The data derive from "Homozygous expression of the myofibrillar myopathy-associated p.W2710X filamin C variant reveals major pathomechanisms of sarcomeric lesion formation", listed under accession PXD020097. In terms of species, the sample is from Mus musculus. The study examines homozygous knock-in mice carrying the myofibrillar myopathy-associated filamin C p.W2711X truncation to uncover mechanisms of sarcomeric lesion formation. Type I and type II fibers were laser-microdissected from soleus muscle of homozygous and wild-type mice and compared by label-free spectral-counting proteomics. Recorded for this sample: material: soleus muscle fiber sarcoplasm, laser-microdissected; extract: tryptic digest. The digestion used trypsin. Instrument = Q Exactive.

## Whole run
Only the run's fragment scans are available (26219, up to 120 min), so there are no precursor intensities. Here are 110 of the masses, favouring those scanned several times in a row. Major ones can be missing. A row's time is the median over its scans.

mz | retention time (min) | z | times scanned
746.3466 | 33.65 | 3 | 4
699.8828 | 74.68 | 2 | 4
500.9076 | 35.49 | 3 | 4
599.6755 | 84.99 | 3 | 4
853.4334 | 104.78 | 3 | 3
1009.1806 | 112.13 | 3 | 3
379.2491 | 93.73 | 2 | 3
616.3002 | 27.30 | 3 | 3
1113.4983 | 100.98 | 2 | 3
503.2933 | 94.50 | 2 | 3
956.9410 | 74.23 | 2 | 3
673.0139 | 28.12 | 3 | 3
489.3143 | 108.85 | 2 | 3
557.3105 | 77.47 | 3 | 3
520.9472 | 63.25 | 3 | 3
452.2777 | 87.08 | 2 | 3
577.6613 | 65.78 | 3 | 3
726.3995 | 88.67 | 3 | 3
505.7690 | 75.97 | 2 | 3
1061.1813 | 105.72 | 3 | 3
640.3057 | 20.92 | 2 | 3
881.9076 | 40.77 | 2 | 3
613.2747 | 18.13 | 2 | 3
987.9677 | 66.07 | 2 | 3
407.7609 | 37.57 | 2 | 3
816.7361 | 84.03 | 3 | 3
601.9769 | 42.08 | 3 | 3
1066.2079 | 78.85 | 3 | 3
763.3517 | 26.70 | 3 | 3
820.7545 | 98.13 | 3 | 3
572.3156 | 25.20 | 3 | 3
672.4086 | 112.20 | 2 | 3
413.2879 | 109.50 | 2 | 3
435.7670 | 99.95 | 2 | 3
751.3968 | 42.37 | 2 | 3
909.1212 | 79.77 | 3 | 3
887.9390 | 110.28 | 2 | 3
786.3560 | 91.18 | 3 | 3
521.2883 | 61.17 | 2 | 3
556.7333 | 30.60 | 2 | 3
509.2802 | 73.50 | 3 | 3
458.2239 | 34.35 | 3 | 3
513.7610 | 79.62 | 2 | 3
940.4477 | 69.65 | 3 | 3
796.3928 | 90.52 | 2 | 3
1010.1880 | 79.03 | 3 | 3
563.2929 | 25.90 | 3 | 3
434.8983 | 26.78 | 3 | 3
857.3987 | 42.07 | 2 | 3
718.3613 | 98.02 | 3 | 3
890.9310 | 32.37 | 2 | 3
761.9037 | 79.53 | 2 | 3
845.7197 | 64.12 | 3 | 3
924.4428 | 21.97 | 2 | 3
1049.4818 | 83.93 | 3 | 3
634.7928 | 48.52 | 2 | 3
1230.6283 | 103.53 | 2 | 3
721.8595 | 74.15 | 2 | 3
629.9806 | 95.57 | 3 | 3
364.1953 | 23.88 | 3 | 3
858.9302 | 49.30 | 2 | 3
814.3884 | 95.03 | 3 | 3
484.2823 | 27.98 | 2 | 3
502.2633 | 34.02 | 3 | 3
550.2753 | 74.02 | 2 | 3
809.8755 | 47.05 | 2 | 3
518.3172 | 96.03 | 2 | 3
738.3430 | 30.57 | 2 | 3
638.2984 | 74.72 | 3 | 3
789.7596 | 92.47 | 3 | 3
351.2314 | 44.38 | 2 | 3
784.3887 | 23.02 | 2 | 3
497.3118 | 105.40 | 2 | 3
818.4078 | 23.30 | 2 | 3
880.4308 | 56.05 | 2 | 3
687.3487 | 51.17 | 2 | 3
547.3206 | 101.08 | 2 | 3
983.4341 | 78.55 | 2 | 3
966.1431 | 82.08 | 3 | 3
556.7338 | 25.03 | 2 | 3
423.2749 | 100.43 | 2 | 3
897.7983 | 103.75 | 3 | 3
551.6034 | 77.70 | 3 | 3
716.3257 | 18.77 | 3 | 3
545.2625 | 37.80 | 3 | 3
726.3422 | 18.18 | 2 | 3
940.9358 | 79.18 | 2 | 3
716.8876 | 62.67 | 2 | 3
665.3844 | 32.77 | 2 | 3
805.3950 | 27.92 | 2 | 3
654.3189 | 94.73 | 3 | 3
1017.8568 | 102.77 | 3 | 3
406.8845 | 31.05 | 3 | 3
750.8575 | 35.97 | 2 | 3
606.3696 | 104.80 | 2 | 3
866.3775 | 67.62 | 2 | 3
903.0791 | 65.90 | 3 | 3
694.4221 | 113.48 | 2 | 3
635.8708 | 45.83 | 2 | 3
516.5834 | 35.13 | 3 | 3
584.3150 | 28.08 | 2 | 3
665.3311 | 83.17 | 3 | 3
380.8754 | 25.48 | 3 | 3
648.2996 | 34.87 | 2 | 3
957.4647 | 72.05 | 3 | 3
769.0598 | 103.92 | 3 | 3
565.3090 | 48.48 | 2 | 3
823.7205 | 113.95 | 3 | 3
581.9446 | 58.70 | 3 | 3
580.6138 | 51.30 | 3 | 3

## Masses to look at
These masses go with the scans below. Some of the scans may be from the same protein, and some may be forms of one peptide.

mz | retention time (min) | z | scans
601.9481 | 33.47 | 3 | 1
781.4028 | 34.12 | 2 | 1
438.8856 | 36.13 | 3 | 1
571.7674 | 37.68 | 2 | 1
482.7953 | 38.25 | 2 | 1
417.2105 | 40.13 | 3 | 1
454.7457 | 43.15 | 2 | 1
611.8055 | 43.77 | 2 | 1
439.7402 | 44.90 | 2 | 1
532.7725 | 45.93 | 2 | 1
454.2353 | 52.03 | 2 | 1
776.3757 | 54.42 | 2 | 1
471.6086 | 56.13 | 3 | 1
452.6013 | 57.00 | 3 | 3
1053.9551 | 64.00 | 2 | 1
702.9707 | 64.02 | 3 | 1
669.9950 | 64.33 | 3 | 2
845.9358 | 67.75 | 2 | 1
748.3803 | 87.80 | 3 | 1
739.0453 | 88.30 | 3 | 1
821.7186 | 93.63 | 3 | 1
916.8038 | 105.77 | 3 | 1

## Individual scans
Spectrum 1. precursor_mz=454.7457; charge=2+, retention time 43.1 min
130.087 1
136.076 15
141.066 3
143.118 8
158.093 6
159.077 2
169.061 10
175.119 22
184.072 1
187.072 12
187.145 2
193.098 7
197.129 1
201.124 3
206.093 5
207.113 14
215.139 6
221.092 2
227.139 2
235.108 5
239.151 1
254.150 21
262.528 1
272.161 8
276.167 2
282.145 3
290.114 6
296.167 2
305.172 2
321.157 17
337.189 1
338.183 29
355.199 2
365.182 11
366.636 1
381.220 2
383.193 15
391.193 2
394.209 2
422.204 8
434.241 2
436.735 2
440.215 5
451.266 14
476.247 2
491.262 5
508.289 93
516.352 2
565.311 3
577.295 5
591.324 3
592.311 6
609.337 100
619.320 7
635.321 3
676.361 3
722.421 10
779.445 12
Proposed sequence: EGITGLYR
Conf.: 99%
Fragment ions:
- 609.337: y5
- 508.289: y4
- 338.183: y2
- 175.119: y1
- 321.157: y2-NH3
- 383.193: b4-H2O
- 136.076: immonium Y
- 451.266: y3
- 187.072: b2
- 779.445: y7
- 169.061: b2-H2O
- 722.421: y6
- 272.161: a3
- 158.093: y1-NH3
- 592.311: y5-NH3
- 215.139: internal-IT
- 491.262: y4-NH3
- 440.215: b5-H2O
- 591.324: y5-H2O
- 282.145: b3-H2O
- 305.172: y5 2+
- 434.241: y3-NH3
- 159.077: a2
- 381.220: y7-H2O 2+
- 187.145: internal-IT-CO
- 296.167: y5-H2O 2+
- 197.129: internal-IT-H2O

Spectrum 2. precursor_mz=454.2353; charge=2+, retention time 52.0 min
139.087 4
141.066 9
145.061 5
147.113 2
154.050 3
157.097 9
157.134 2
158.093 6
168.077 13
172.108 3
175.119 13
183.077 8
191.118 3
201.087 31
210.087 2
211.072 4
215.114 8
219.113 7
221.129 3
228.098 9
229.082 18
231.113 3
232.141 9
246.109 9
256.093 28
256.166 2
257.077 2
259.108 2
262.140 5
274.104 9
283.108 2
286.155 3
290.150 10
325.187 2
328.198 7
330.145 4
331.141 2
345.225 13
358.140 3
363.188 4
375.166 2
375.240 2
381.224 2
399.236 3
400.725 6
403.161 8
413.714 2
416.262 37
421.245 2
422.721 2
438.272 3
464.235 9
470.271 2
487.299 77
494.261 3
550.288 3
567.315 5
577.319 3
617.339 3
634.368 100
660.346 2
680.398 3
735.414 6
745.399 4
Proposed sequence: [Carbamidomethyl]-DTFAALGR
Conf.: 85%
Fragment ions:
- 634.368: y6
- 487.299: y5
- 416.262: y4
- 256.093: b2-H2O
- 175.119: y1
- 345.225: y3
- 290.150: internal-FAA
- 232.141: y2
- 246.109: a2
- 274.104: b2
- 215.114: y2-NH3
- 403.161: b3-H2O
- 219.113: internal-FA
- 328.198: y3-NH3
- 158.093: y1-NH3
- 735.414: y7
- 145.061: a1
- 399.236: y4-NH3
- 191.118: internal-FA-CO
- 617.339: y6-NH3
- 470.271: y5-NH3
- 256.166: internal-AAL

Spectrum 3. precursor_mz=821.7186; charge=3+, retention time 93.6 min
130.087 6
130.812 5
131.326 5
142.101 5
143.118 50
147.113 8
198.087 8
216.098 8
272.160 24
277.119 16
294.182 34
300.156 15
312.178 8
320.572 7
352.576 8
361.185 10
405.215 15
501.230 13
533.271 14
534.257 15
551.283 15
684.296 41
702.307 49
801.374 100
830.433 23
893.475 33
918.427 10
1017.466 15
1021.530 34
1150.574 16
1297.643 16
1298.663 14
Proposed sequence: [Carbamidomethyl]-IEGGSSNVFSMFEQTQIQEFK
Conf.: 70%
Fragment ions:
- 801.374: b8
- 143.118: a1
- 702.307: b7
- 684.296: b7-H2O
- 1021.530: y8
- 294.182: y2
- 893.475: y7
- 272.160: a2
- 277.119: internal-FE
- 1150.574: y9
- 1297.643: y10
- 534.257: y4-NH3
- 551.283: y4
- 1017.466: b10-H2O
- 300.156: b2
- 405.215: y3-H2O
- 533.271: y4-H2O
- 501.230: b5
- 361.185: internal-NVF
- 147.113: y1
- 130.087: y1-NH3

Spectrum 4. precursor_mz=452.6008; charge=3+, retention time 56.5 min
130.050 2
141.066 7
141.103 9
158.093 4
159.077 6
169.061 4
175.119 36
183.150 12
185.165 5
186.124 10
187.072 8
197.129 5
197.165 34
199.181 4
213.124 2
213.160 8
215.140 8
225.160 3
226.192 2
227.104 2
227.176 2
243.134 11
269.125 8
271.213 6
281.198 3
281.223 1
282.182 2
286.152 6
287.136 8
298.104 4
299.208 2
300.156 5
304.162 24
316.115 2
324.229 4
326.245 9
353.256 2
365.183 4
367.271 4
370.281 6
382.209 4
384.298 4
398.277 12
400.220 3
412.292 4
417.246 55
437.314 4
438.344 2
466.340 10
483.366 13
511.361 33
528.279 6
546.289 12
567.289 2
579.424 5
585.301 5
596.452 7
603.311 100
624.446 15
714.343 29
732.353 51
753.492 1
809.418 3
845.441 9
Proposed sequence: VILDAVAKELER
Conf.: 80%
Fragment ions:
- 417.246: y3
- 175.119: y1
- 304.162: y2
- 546.289: y4
- 326.245: b3
- 213.160: b2
- 287.136: y2-NH3
- 528.279: y4-H2O
- 286.152: y2-H2O
- 300.156: internal-LDA
- 185.165: a2
- 158.093: y1-NH3
- 400.220: y3-NH3
- 299.208: internal-VAK

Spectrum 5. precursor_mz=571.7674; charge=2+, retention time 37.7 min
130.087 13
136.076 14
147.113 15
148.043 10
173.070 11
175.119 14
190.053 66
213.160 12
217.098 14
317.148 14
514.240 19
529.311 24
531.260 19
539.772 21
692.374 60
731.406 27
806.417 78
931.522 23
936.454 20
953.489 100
Proposed sequence: [Acetyl]-M[Oxidation]FNYERPK
Conf.: 99%
Fragment ions:
- 953.489: y7
- 806.417: y6
- 190.053: b1
- 692.374: y5
- 529.311: y4
- 539.772: p-CH4SO 2+
- 936.454: y7-NH3
- 147.113: y1
- 136.076: immonium Y
- 130.087: y1-NH3

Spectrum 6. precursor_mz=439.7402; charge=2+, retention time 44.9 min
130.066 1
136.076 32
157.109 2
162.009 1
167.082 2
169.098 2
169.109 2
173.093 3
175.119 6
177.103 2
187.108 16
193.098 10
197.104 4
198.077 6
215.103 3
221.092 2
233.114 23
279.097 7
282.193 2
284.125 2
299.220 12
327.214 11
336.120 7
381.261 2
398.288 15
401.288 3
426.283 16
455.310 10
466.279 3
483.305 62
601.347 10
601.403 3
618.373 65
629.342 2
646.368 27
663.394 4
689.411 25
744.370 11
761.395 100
Proposed sequence: RGIVGYDV
Conf.: 99%
Fragment ions:
- 761.395: b7
- 618.373: a6
- 483.305: b5
- 136.076: immonium Y
- 646.368: b6
- 233.114: y2
- 426.283: b4
- 398.288: a4
- 299.220: a3
- 744.370: b7-NH3
- 327.214: b3
- 455.310: a5
- 193.098: internal-GY-CO
- 336.120: internal-GYD
- 279.097: internal-YD
- 197.104: b2-NH3
- 466.279: b5-NH3
- 215.103: y2-H2O
- 629.342: b6-NH3
- 221.092: internal-GY

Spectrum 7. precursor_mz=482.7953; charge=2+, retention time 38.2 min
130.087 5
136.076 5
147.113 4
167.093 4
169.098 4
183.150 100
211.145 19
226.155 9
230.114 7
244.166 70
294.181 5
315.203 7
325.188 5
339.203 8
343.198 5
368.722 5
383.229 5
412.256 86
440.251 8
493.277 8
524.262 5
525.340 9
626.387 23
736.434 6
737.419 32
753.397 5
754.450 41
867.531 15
Proposed sequence: PIQTLPAPK
Conf.: 99%
Fragment ions:
- 183.150: a2
- 412.256: y4
- 244.166: y2
- 754.450: y7
- 737.419: y7-NH3
- 626.387: y6
- 211.145: b2
- 867.531: y8
- 226.155: y2-H2O
- 525.340: y5
- 339.203: b3
- 440.251: b4
- 230.114: internal-QT
- 315.203: y3
- 736.434: y7-H2O
- 343.198: internal-IQT
- 325.188: internal-IQT-H2O
- 130.087: y1-NH3
- 368.722: y7-H2O 2+
- 383.229: internal-TLPA
- 169.098: internal-PA
- 147.113: y1

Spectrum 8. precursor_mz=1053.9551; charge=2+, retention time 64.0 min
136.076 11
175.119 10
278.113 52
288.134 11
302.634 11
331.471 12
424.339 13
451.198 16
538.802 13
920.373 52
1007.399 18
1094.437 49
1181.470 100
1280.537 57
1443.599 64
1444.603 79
Proposed sequence: YNVTWYVSSSPC[Carbamidomethyl]AAC[Carbamidomethyl]ADR
Conf.: 99%
Fragment ions:
- 1181.470: y11
- 1444.603: y13 M+1
- 1443.599: y13
- 1280.537: y12
- 278.113: b2
- 920.373: y8
- 1094.437: y10
- 1007.399: y9
- 451.198: internal-TWY
- 288.134: internal-TW
- 136.076: immonium Y
- 175.119: y1

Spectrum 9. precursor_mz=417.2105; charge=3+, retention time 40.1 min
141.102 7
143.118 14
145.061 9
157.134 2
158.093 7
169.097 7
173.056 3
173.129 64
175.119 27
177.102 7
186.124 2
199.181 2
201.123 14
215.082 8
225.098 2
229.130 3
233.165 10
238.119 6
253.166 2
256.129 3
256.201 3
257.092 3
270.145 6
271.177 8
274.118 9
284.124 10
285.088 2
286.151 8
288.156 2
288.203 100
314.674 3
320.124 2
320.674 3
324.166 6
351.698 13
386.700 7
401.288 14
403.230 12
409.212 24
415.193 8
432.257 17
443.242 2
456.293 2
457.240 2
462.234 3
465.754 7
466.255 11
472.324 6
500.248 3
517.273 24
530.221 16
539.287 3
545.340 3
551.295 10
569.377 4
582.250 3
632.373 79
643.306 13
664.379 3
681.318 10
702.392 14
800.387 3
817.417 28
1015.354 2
Proposed sequence: DGFIDK[Carbamidomethyl]NDLR
Conf.: 90%
Fragment ions:
- 288.203: y2
- 817.417: y6
- 175.119: y1
- 517.273: y4
- 409.212: y6 2+
- 530.221: b5-H2O
- 702.392: y5
- 351.698: y5 2+
- 403.230: y3
- 145.061: a2
- 415.193: b4-H2O
- 271.177: y2-NH3
- 465.754: y7 2+
- 158.093: y1-NH3
- 173.056: b2
- 800.387: y6-NH3
- 539.287: y8 2+
- 500.248: y4-NH3
- 320.124: b3
- 457.240: y7-NH3 2+

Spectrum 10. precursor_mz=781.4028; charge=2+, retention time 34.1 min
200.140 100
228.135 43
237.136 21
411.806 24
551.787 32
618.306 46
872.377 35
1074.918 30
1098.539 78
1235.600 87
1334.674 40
Proposed sequence: NLVHIITH[Carbamidomethyl]GEEKD
Conf.: 20%
Close rivals: NLVHIITHGEEK[Carbamidomethyl]D (prob. 5%)
Same sequence; the site is what is uncertain.
Fragment ions, taking the likeliest candidate:
- 200.140: a2
- 1235.600: y10
- 1098.539: y9
- 618.306: y10 2+
- 228.135: b2
- 1334.674: y11
- 872.377: y7
- 237.136: internal-VH

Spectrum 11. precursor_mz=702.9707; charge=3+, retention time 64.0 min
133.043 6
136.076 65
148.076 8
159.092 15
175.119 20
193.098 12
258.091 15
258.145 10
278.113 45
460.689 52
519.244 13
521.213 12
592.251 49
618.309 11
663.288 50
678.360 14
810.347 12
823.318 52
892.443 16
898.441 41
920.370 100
The same neutral mass as scan 8, in a different charge state and at about the same time. The peaks in common include scan 8's b2, y1 and y8.
Proposed sequence: YNVTWYVSSSPC[Carbamidomethyl]AAC[Carbamidomethyl]ADR
Conf.: 90%
Fragment ions:
- 920.370: y8
- 136.076: immonium Y
- 460.689: y8 2+
- 823.318: y7
- 663.288: y6
- 592.251: y5
- 278.113: b2
- 175.119: y1
- 159.092: immonium W
- 258.091: internal-PC[Carbamidomethyl]
- 810.347: b6-NH3
- 521.213: y4
- 133.043: immonium C(cam)

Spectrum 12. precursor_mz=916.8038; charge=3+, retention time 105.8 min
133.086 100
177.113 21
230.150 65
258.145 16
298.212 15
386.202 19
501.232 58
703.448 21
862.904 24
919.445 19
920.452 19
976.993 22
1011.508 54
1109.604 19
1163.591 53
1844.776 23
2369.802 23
Proposed sequence: [Carbamidomethyl]-SLQDIIAILGM[Oxidation]DELSEEDKLTVSR
Conf.: 35%
Fragment ions:
- 230.150: a2
- 501.232: b4
- 1011.508: y18 2+
- 1163.591: y10
- 862.904: y15 2+
- 703.448: y6
- 386.202: b3
- 919.445: y16 2+
- 258.145: b2
- 298.212: internal-IIA

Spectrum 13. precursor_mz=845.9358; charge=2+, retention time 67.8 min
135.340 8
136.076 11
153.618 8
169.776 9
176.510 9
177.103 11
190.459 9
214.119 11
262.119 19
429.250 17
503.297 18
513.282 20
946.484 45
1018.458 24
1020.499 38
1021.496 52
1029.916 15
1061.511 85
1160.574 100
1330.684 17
Proposed sequence: GVGFGLVDSEK[Formyl]DAAVAK
Conf.: 30%
Fragment ions:
- 1160.574: y11
- 1061.511: y10
- 946.484: y9
- 513.282: b6-H2O
- 262.119: internal-GFG
- 1330.684: y13
- 214.119: b3

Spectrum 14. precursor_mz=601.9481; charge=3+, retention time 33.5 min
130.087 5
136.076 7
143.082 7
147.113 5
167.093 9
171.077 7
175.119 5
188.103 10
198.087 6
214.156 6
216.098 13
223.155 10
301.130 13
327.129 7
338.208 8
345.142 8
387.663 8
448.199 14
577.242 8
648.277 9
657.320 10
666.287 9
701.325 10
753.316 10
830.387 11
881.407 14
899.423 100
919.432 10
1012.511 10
Proposed sequence: NTEFYHIPTH[Carbamidomethyl]SDASK
Conf.: 30%
Fragment ions:
- 899.423: y8
- 448.199: internal-FYH
- 881.407: y8-H2O
- 301.130: internal-YH
- 216.098: b2
- 188.103: a2
- 701.325: y6
- 1012.511: y9
- 666.287: internal-PTH[Carbamidomethyl]SDA
- 577.242: internal-EFYH
- 387.663: b6-H2O 2+
- 345.142: b3
- 136.076: immonium Y
- 327.129: b3-H2O
- 198.087: b2-H2O
- 147.113: y1
- 130.087: y1-NH3

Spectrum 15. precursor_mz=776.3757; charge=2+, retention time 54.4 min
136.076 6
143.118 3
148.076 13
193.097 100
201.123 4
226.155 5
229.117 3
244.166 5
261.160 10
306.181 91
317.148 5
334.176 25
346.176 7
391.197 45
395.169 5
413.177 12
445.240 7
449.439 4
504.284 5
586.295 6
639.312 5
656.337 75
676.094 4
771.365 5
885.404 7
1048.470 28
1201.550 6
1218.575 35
Proposed sequence: [Carbamidomethyl]-YLGLYNDPNSNPK
Conf.: 70%
Fragment ions:
- 193.097: a1
- 306.181: a2
- 656.337: y6
- 391.197: b3
- 1218.575: y11
- 1048.470: y9
- 334.176: b2
- 413.177: internal-PNSN
- 445.240: y4
- 885.404: y8
- 1201.550: y11-NH3
- 136.076: immonium Y
- 226.155: y2-H2O
- 771.365: y7
- 244.166: y2
- 504.284: b4
- 639.312: y6-NH3

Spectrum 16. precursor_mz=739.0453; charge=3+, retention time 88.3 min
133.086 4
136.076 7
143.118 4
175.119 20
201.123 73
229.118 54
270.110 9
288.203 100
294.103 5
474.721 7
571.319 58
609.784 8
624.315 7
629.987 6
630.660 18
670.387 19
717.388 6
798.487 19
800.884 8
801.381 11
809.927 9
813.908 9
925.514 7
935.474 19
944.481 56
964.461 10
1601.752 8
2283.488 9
Proposed sequence: unidentified

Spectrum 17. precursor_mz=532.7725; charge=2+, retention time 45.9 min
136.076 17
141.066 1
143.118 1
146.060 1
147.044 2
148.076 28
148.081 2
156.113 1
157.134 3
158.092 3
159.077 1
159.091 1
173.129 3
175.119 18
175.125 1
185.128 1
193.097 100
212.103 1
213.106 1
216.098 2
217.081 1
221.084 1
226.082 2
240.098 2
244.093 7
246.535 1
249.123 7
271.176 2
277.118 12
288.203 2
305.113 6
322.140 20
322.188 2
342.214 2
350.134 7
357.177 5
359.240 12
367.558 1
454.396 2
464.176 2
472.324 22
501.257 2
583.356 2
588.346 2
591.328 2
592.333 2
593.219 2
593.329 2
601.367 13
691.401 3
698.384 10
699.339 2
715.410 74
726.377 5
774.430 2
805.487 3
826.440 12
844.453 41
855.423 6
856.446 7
Proposed sequence: [Carbamidomethyl]-YENELALR
Conf.: 85%
Fragment ions:
- 193.097: a1
- 715.410: y6
- 844.453: y7
- 472.324: y4
- 322.140: a2
- 175.119: y1
- 136.076: immonium Y
- 601.367: y5
- 359.240: y3
- 826.440: y7-H2O
- 698.384: y6-NH3
- 244.093: internal-EN
- 350.134: b2
- 357.177: internal-NEL
- 158.092: y1-NH3
- 157.134: internal-LA-CO
- 288.203: y2
- 342.214: y3-NH3
- 583.356: y5-H2O
- 271.176: y2-NH3
- 464.176: b3
- 226.082: internal-EN-H2O
- 593.219: b4
- 216.098: internal-EN-CO
- 185.128: internal-LA

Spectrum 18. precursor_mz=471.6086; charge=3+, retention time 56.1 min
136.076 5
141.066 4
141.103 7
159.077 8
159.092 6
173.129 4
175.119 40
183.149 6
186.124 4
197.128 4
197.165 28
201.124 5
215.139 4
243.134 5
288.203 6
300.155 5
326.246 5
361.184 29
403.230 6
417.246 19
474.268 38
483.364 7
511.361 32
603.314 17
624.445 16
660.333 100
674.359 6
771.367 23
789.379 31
Proposed sequence: VILDAVAKELE[Carbamidomethyl]R
Conf.: 35%
Fragment ions:
- 175.119: y1
- 474.268: y3
- 361.184: y2
- 603.314: y4
- 326.246: b3
- 300.155: internal-LDA

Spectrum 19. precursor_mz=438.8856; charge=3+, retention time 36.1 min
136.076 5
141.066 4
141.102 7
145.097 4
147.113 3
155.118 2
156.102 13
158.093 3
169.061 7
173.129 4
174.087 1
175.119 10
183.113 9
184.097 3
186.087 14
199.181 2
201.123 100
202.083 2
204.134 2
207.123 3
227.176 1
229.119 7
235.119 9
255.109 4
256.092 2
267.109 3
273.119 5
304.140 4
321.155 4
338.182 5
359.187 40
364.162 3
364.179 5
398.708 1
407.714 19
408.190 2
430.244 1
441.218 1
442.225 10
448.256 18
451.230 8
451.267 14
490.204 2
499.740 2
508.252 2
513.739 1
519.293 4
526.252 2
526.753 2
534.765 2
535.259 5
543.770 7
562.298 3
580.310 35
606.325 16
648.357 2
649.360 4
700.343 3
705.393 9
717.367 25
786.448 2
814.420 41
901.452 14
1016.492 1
Proposed sequence: DIANSPHELYR
Conf.: 99%
Fragment ions:
- 201.123: a2
- 814.420: y6
- 359.187: y5 2+
- 580.310: y4
- 717.367: y5
- 407.714: y6 2+
- 186.087: internal-AN
- 901.452: y7
- 451.267: y3
- 442.225: y7-H2O 2+
- 175.119: y1
- 235.119: internal-PH
- 451.230: y7 2+
- 229.119: b2
- 543.770: y9 2+
- 338.182: y2
- 136.076: immonium Y
- 273.119: internal-ANS
- 535.259: y9-NH3 2+
- 321.155: y2-NH3
- 255.109: internal-ANS-H2O
- 158.093: y1-NH3
- 700.343: y5-NH3
- 267.109: internal-HE
- 562.298: y4-H2O
- 207.123: internal-PH-CO
- 364.162: internal-PHE
- 508.252: y8 2+
- 202.083: internal-NS
- 534.765: y9-H2O 2+
- 499.740: y8-NH3 2+
- 174.087: internal-NS-CO
- 398.708: y6-H2O 2+

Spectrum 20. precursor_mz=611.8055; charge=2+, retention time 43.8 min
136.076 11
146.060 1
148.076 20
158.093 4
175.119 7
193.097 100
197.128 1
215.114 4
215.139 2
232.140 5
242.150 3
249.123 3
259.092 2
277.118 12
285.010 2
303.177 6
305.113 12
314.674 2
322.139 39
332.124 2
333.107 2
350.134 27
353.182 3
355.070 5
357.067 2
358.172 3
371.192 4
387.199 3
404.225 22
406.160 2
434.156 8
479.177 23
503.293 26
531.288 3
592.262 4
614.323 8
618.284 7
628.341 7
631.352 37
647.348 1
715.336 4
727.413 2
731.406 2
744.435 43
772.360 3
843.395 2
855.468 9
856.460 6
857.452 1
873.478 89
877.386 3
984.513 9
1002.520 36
Proposed sequence: [Carbamidomethyl]-YEELQVTAGR
Conf.: 75%
Fragment ions:
- 193.097: a1
- 873.478: y8
- 744.435: y7
- 322.139: a2
- 631.352: y6
- 1002.520: y9
- 350.134: b2
- 503.293: y5
- 479.177: b3
- 404.225: y4
- 136.076: immonium Y
- 984.513: y9-H2O
- 855.468: y8-H2O
- 614.323: y6-NH3
- 175.119: y1
- 856.460: y8-NH3
- 303.177: y3
- 232.140: y2
- 371.192: internal-ELQ
- 215.114: y2-NH3
- 158.093: y1-NH3
- 592.262: b4
- 387.199: y4-NH3
- 242.150: internal-LQ
- 353.182: internal-ELQ-H2O
- 259.092: internal-EE
- 727.413: y7-NH3
- 332.124: b2-H2O

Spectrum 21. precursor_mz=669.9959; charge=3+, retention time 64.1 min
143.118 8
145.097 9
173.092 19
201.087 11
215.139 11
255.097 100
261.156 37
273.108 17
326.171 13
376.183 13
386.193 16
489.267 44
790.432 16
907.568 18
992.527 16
Proposed sequence: [Acetyl]-TEITAEGNASTTTTVIDNK
Conf.: 90%
Fragment ions:
- 255.097: b2-H2O
- 489.267: y4
- 261.156: y2
- 173.092: internal-TA
- 273.108: b2
- 790.432: y7
- 992.527: y9
- 386.193: b3
- 376.183: y3
- 215.139: internal-IT
- 201.087: internal-AE
- 145.097: internal-TA-CO

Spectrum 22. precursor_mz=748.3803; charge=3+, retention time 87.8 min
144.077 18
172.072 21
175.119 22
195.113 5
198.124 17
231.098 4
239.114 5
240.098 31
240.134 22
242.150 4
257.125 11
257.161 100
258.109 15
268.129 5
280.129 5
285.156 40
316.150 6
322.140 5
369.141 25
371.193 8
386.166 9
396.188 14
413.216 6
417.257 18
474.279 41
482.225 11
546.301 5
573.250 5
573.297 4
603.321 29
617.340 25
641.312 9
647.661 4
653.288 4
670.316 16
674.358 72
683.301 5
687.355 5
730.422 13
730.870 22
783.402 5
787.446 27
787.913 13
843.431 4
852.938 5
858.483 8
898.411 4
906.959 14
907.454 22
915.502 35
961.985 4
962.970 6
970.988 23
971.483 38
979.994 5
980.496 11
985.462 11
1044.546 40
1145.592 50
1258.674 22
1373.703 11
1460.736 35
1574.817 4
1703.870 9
Proposed sequence: unidentified

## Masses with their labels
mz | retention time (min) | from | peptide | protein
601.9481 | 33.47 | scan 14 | NTEFYHIPTH[Carbamidomethyl]SDASK (only a guess) | Pdlim5, if the peptide is right
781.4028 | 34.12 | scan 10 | NLVHIITH[Carbamidomethyl]GEEKD (only a guess) | Myl2, if the peptide is right
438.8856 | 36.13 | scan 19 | DIANSPHELYR | Col6a2
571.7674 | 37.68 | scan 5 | [Acetyl]-M[Oxidation]FNYERPK | Myot
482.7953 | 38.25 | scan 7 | PIQTLPAPK | Myot
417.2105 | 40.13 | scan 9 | DGFIDK[Carbamidomethyl]NDLR | Myl2
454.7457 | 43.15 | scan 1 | EGITGLYR | Slc25a20 (or a close relative)
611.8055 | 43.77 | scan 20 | [Carbamidomethyl]-YEELQVTAGR (uncertain) | KRT6A of Homo sapiens (or a close relative), a contaminant, if the peptide is right
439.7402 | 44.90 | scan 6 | RGIVGYDV | Atp5mg
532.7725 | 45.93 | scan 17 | [Carbamidomethyl]-YENELALR | -
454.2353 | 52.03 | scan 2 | [Carbamidomethyl]-DTFAALGR | Myl2 (or a close relative)
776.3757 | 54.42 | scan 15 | [Carbamidomethyl]-YLGLYNDPNSNPK (uncertain) | Slc25a12, if the peptide is right
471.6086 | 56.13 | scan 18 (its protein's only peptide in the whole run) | VILDAVAKELE[Carbamidomethyl]R (only a guess) | Smarcal1, if the peptide is right (rests on one peptide)
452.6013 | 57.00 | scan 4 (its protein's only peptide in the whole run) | VILDAVAKELER (uncertain) | Smarcal1, if the peptide is right (rests on one peptide)
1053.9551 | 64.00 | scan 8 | YNVTWYVSSSPC[Carbamidomethyl]AAC[Carbamidomethyl]ADR | Apobec2
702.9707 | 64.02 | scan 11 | YNVTWYVSSSPC[Carbamidomethyl]AAC[Carbamidomethyl]ADR | Apobec2
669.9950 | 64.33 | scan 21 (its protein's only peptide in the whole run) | [Acetyl]-TEITAEGNASTTTTVIDNK | Trdn (rests on one peptide)
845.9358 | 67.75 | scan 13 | GVGFGLVDSEK[Formyl]DAAVAK (only a guess) | Casq1, if the peptide is right
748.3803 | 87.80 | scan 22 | unlabelled | -
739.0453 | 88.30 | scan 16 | unlabelled | -
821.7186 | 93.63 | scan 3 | [Carbamidomethyl]-IEGGSSNVFSMFEQTQIQEFK (uncertain) | Myl2, if the peptide is right
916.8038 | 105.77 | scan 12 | [Carbamidomethyl]-SLQDIIAILGM[Oxidation]DELSEEDKLTVSR (only a guess) | Atp5f1b, if the peptide is right

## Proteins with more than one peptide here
- Scans 2 and 9: 2 peptides of Myosin regulatory light chain 2, ventricular/cardiac muscle isoform (Myl2, P51667). These scans cover residues 41-58 of its 166 residues. 1 of the peptides could also come from a close relative. Scans 3 and 10 may belong here too.
- Scans 5 and 7: 2 peptides of Myotilin (Myot, Q9JIF9). These scans cover residues 1-8 and 442-450 of its 496 residues.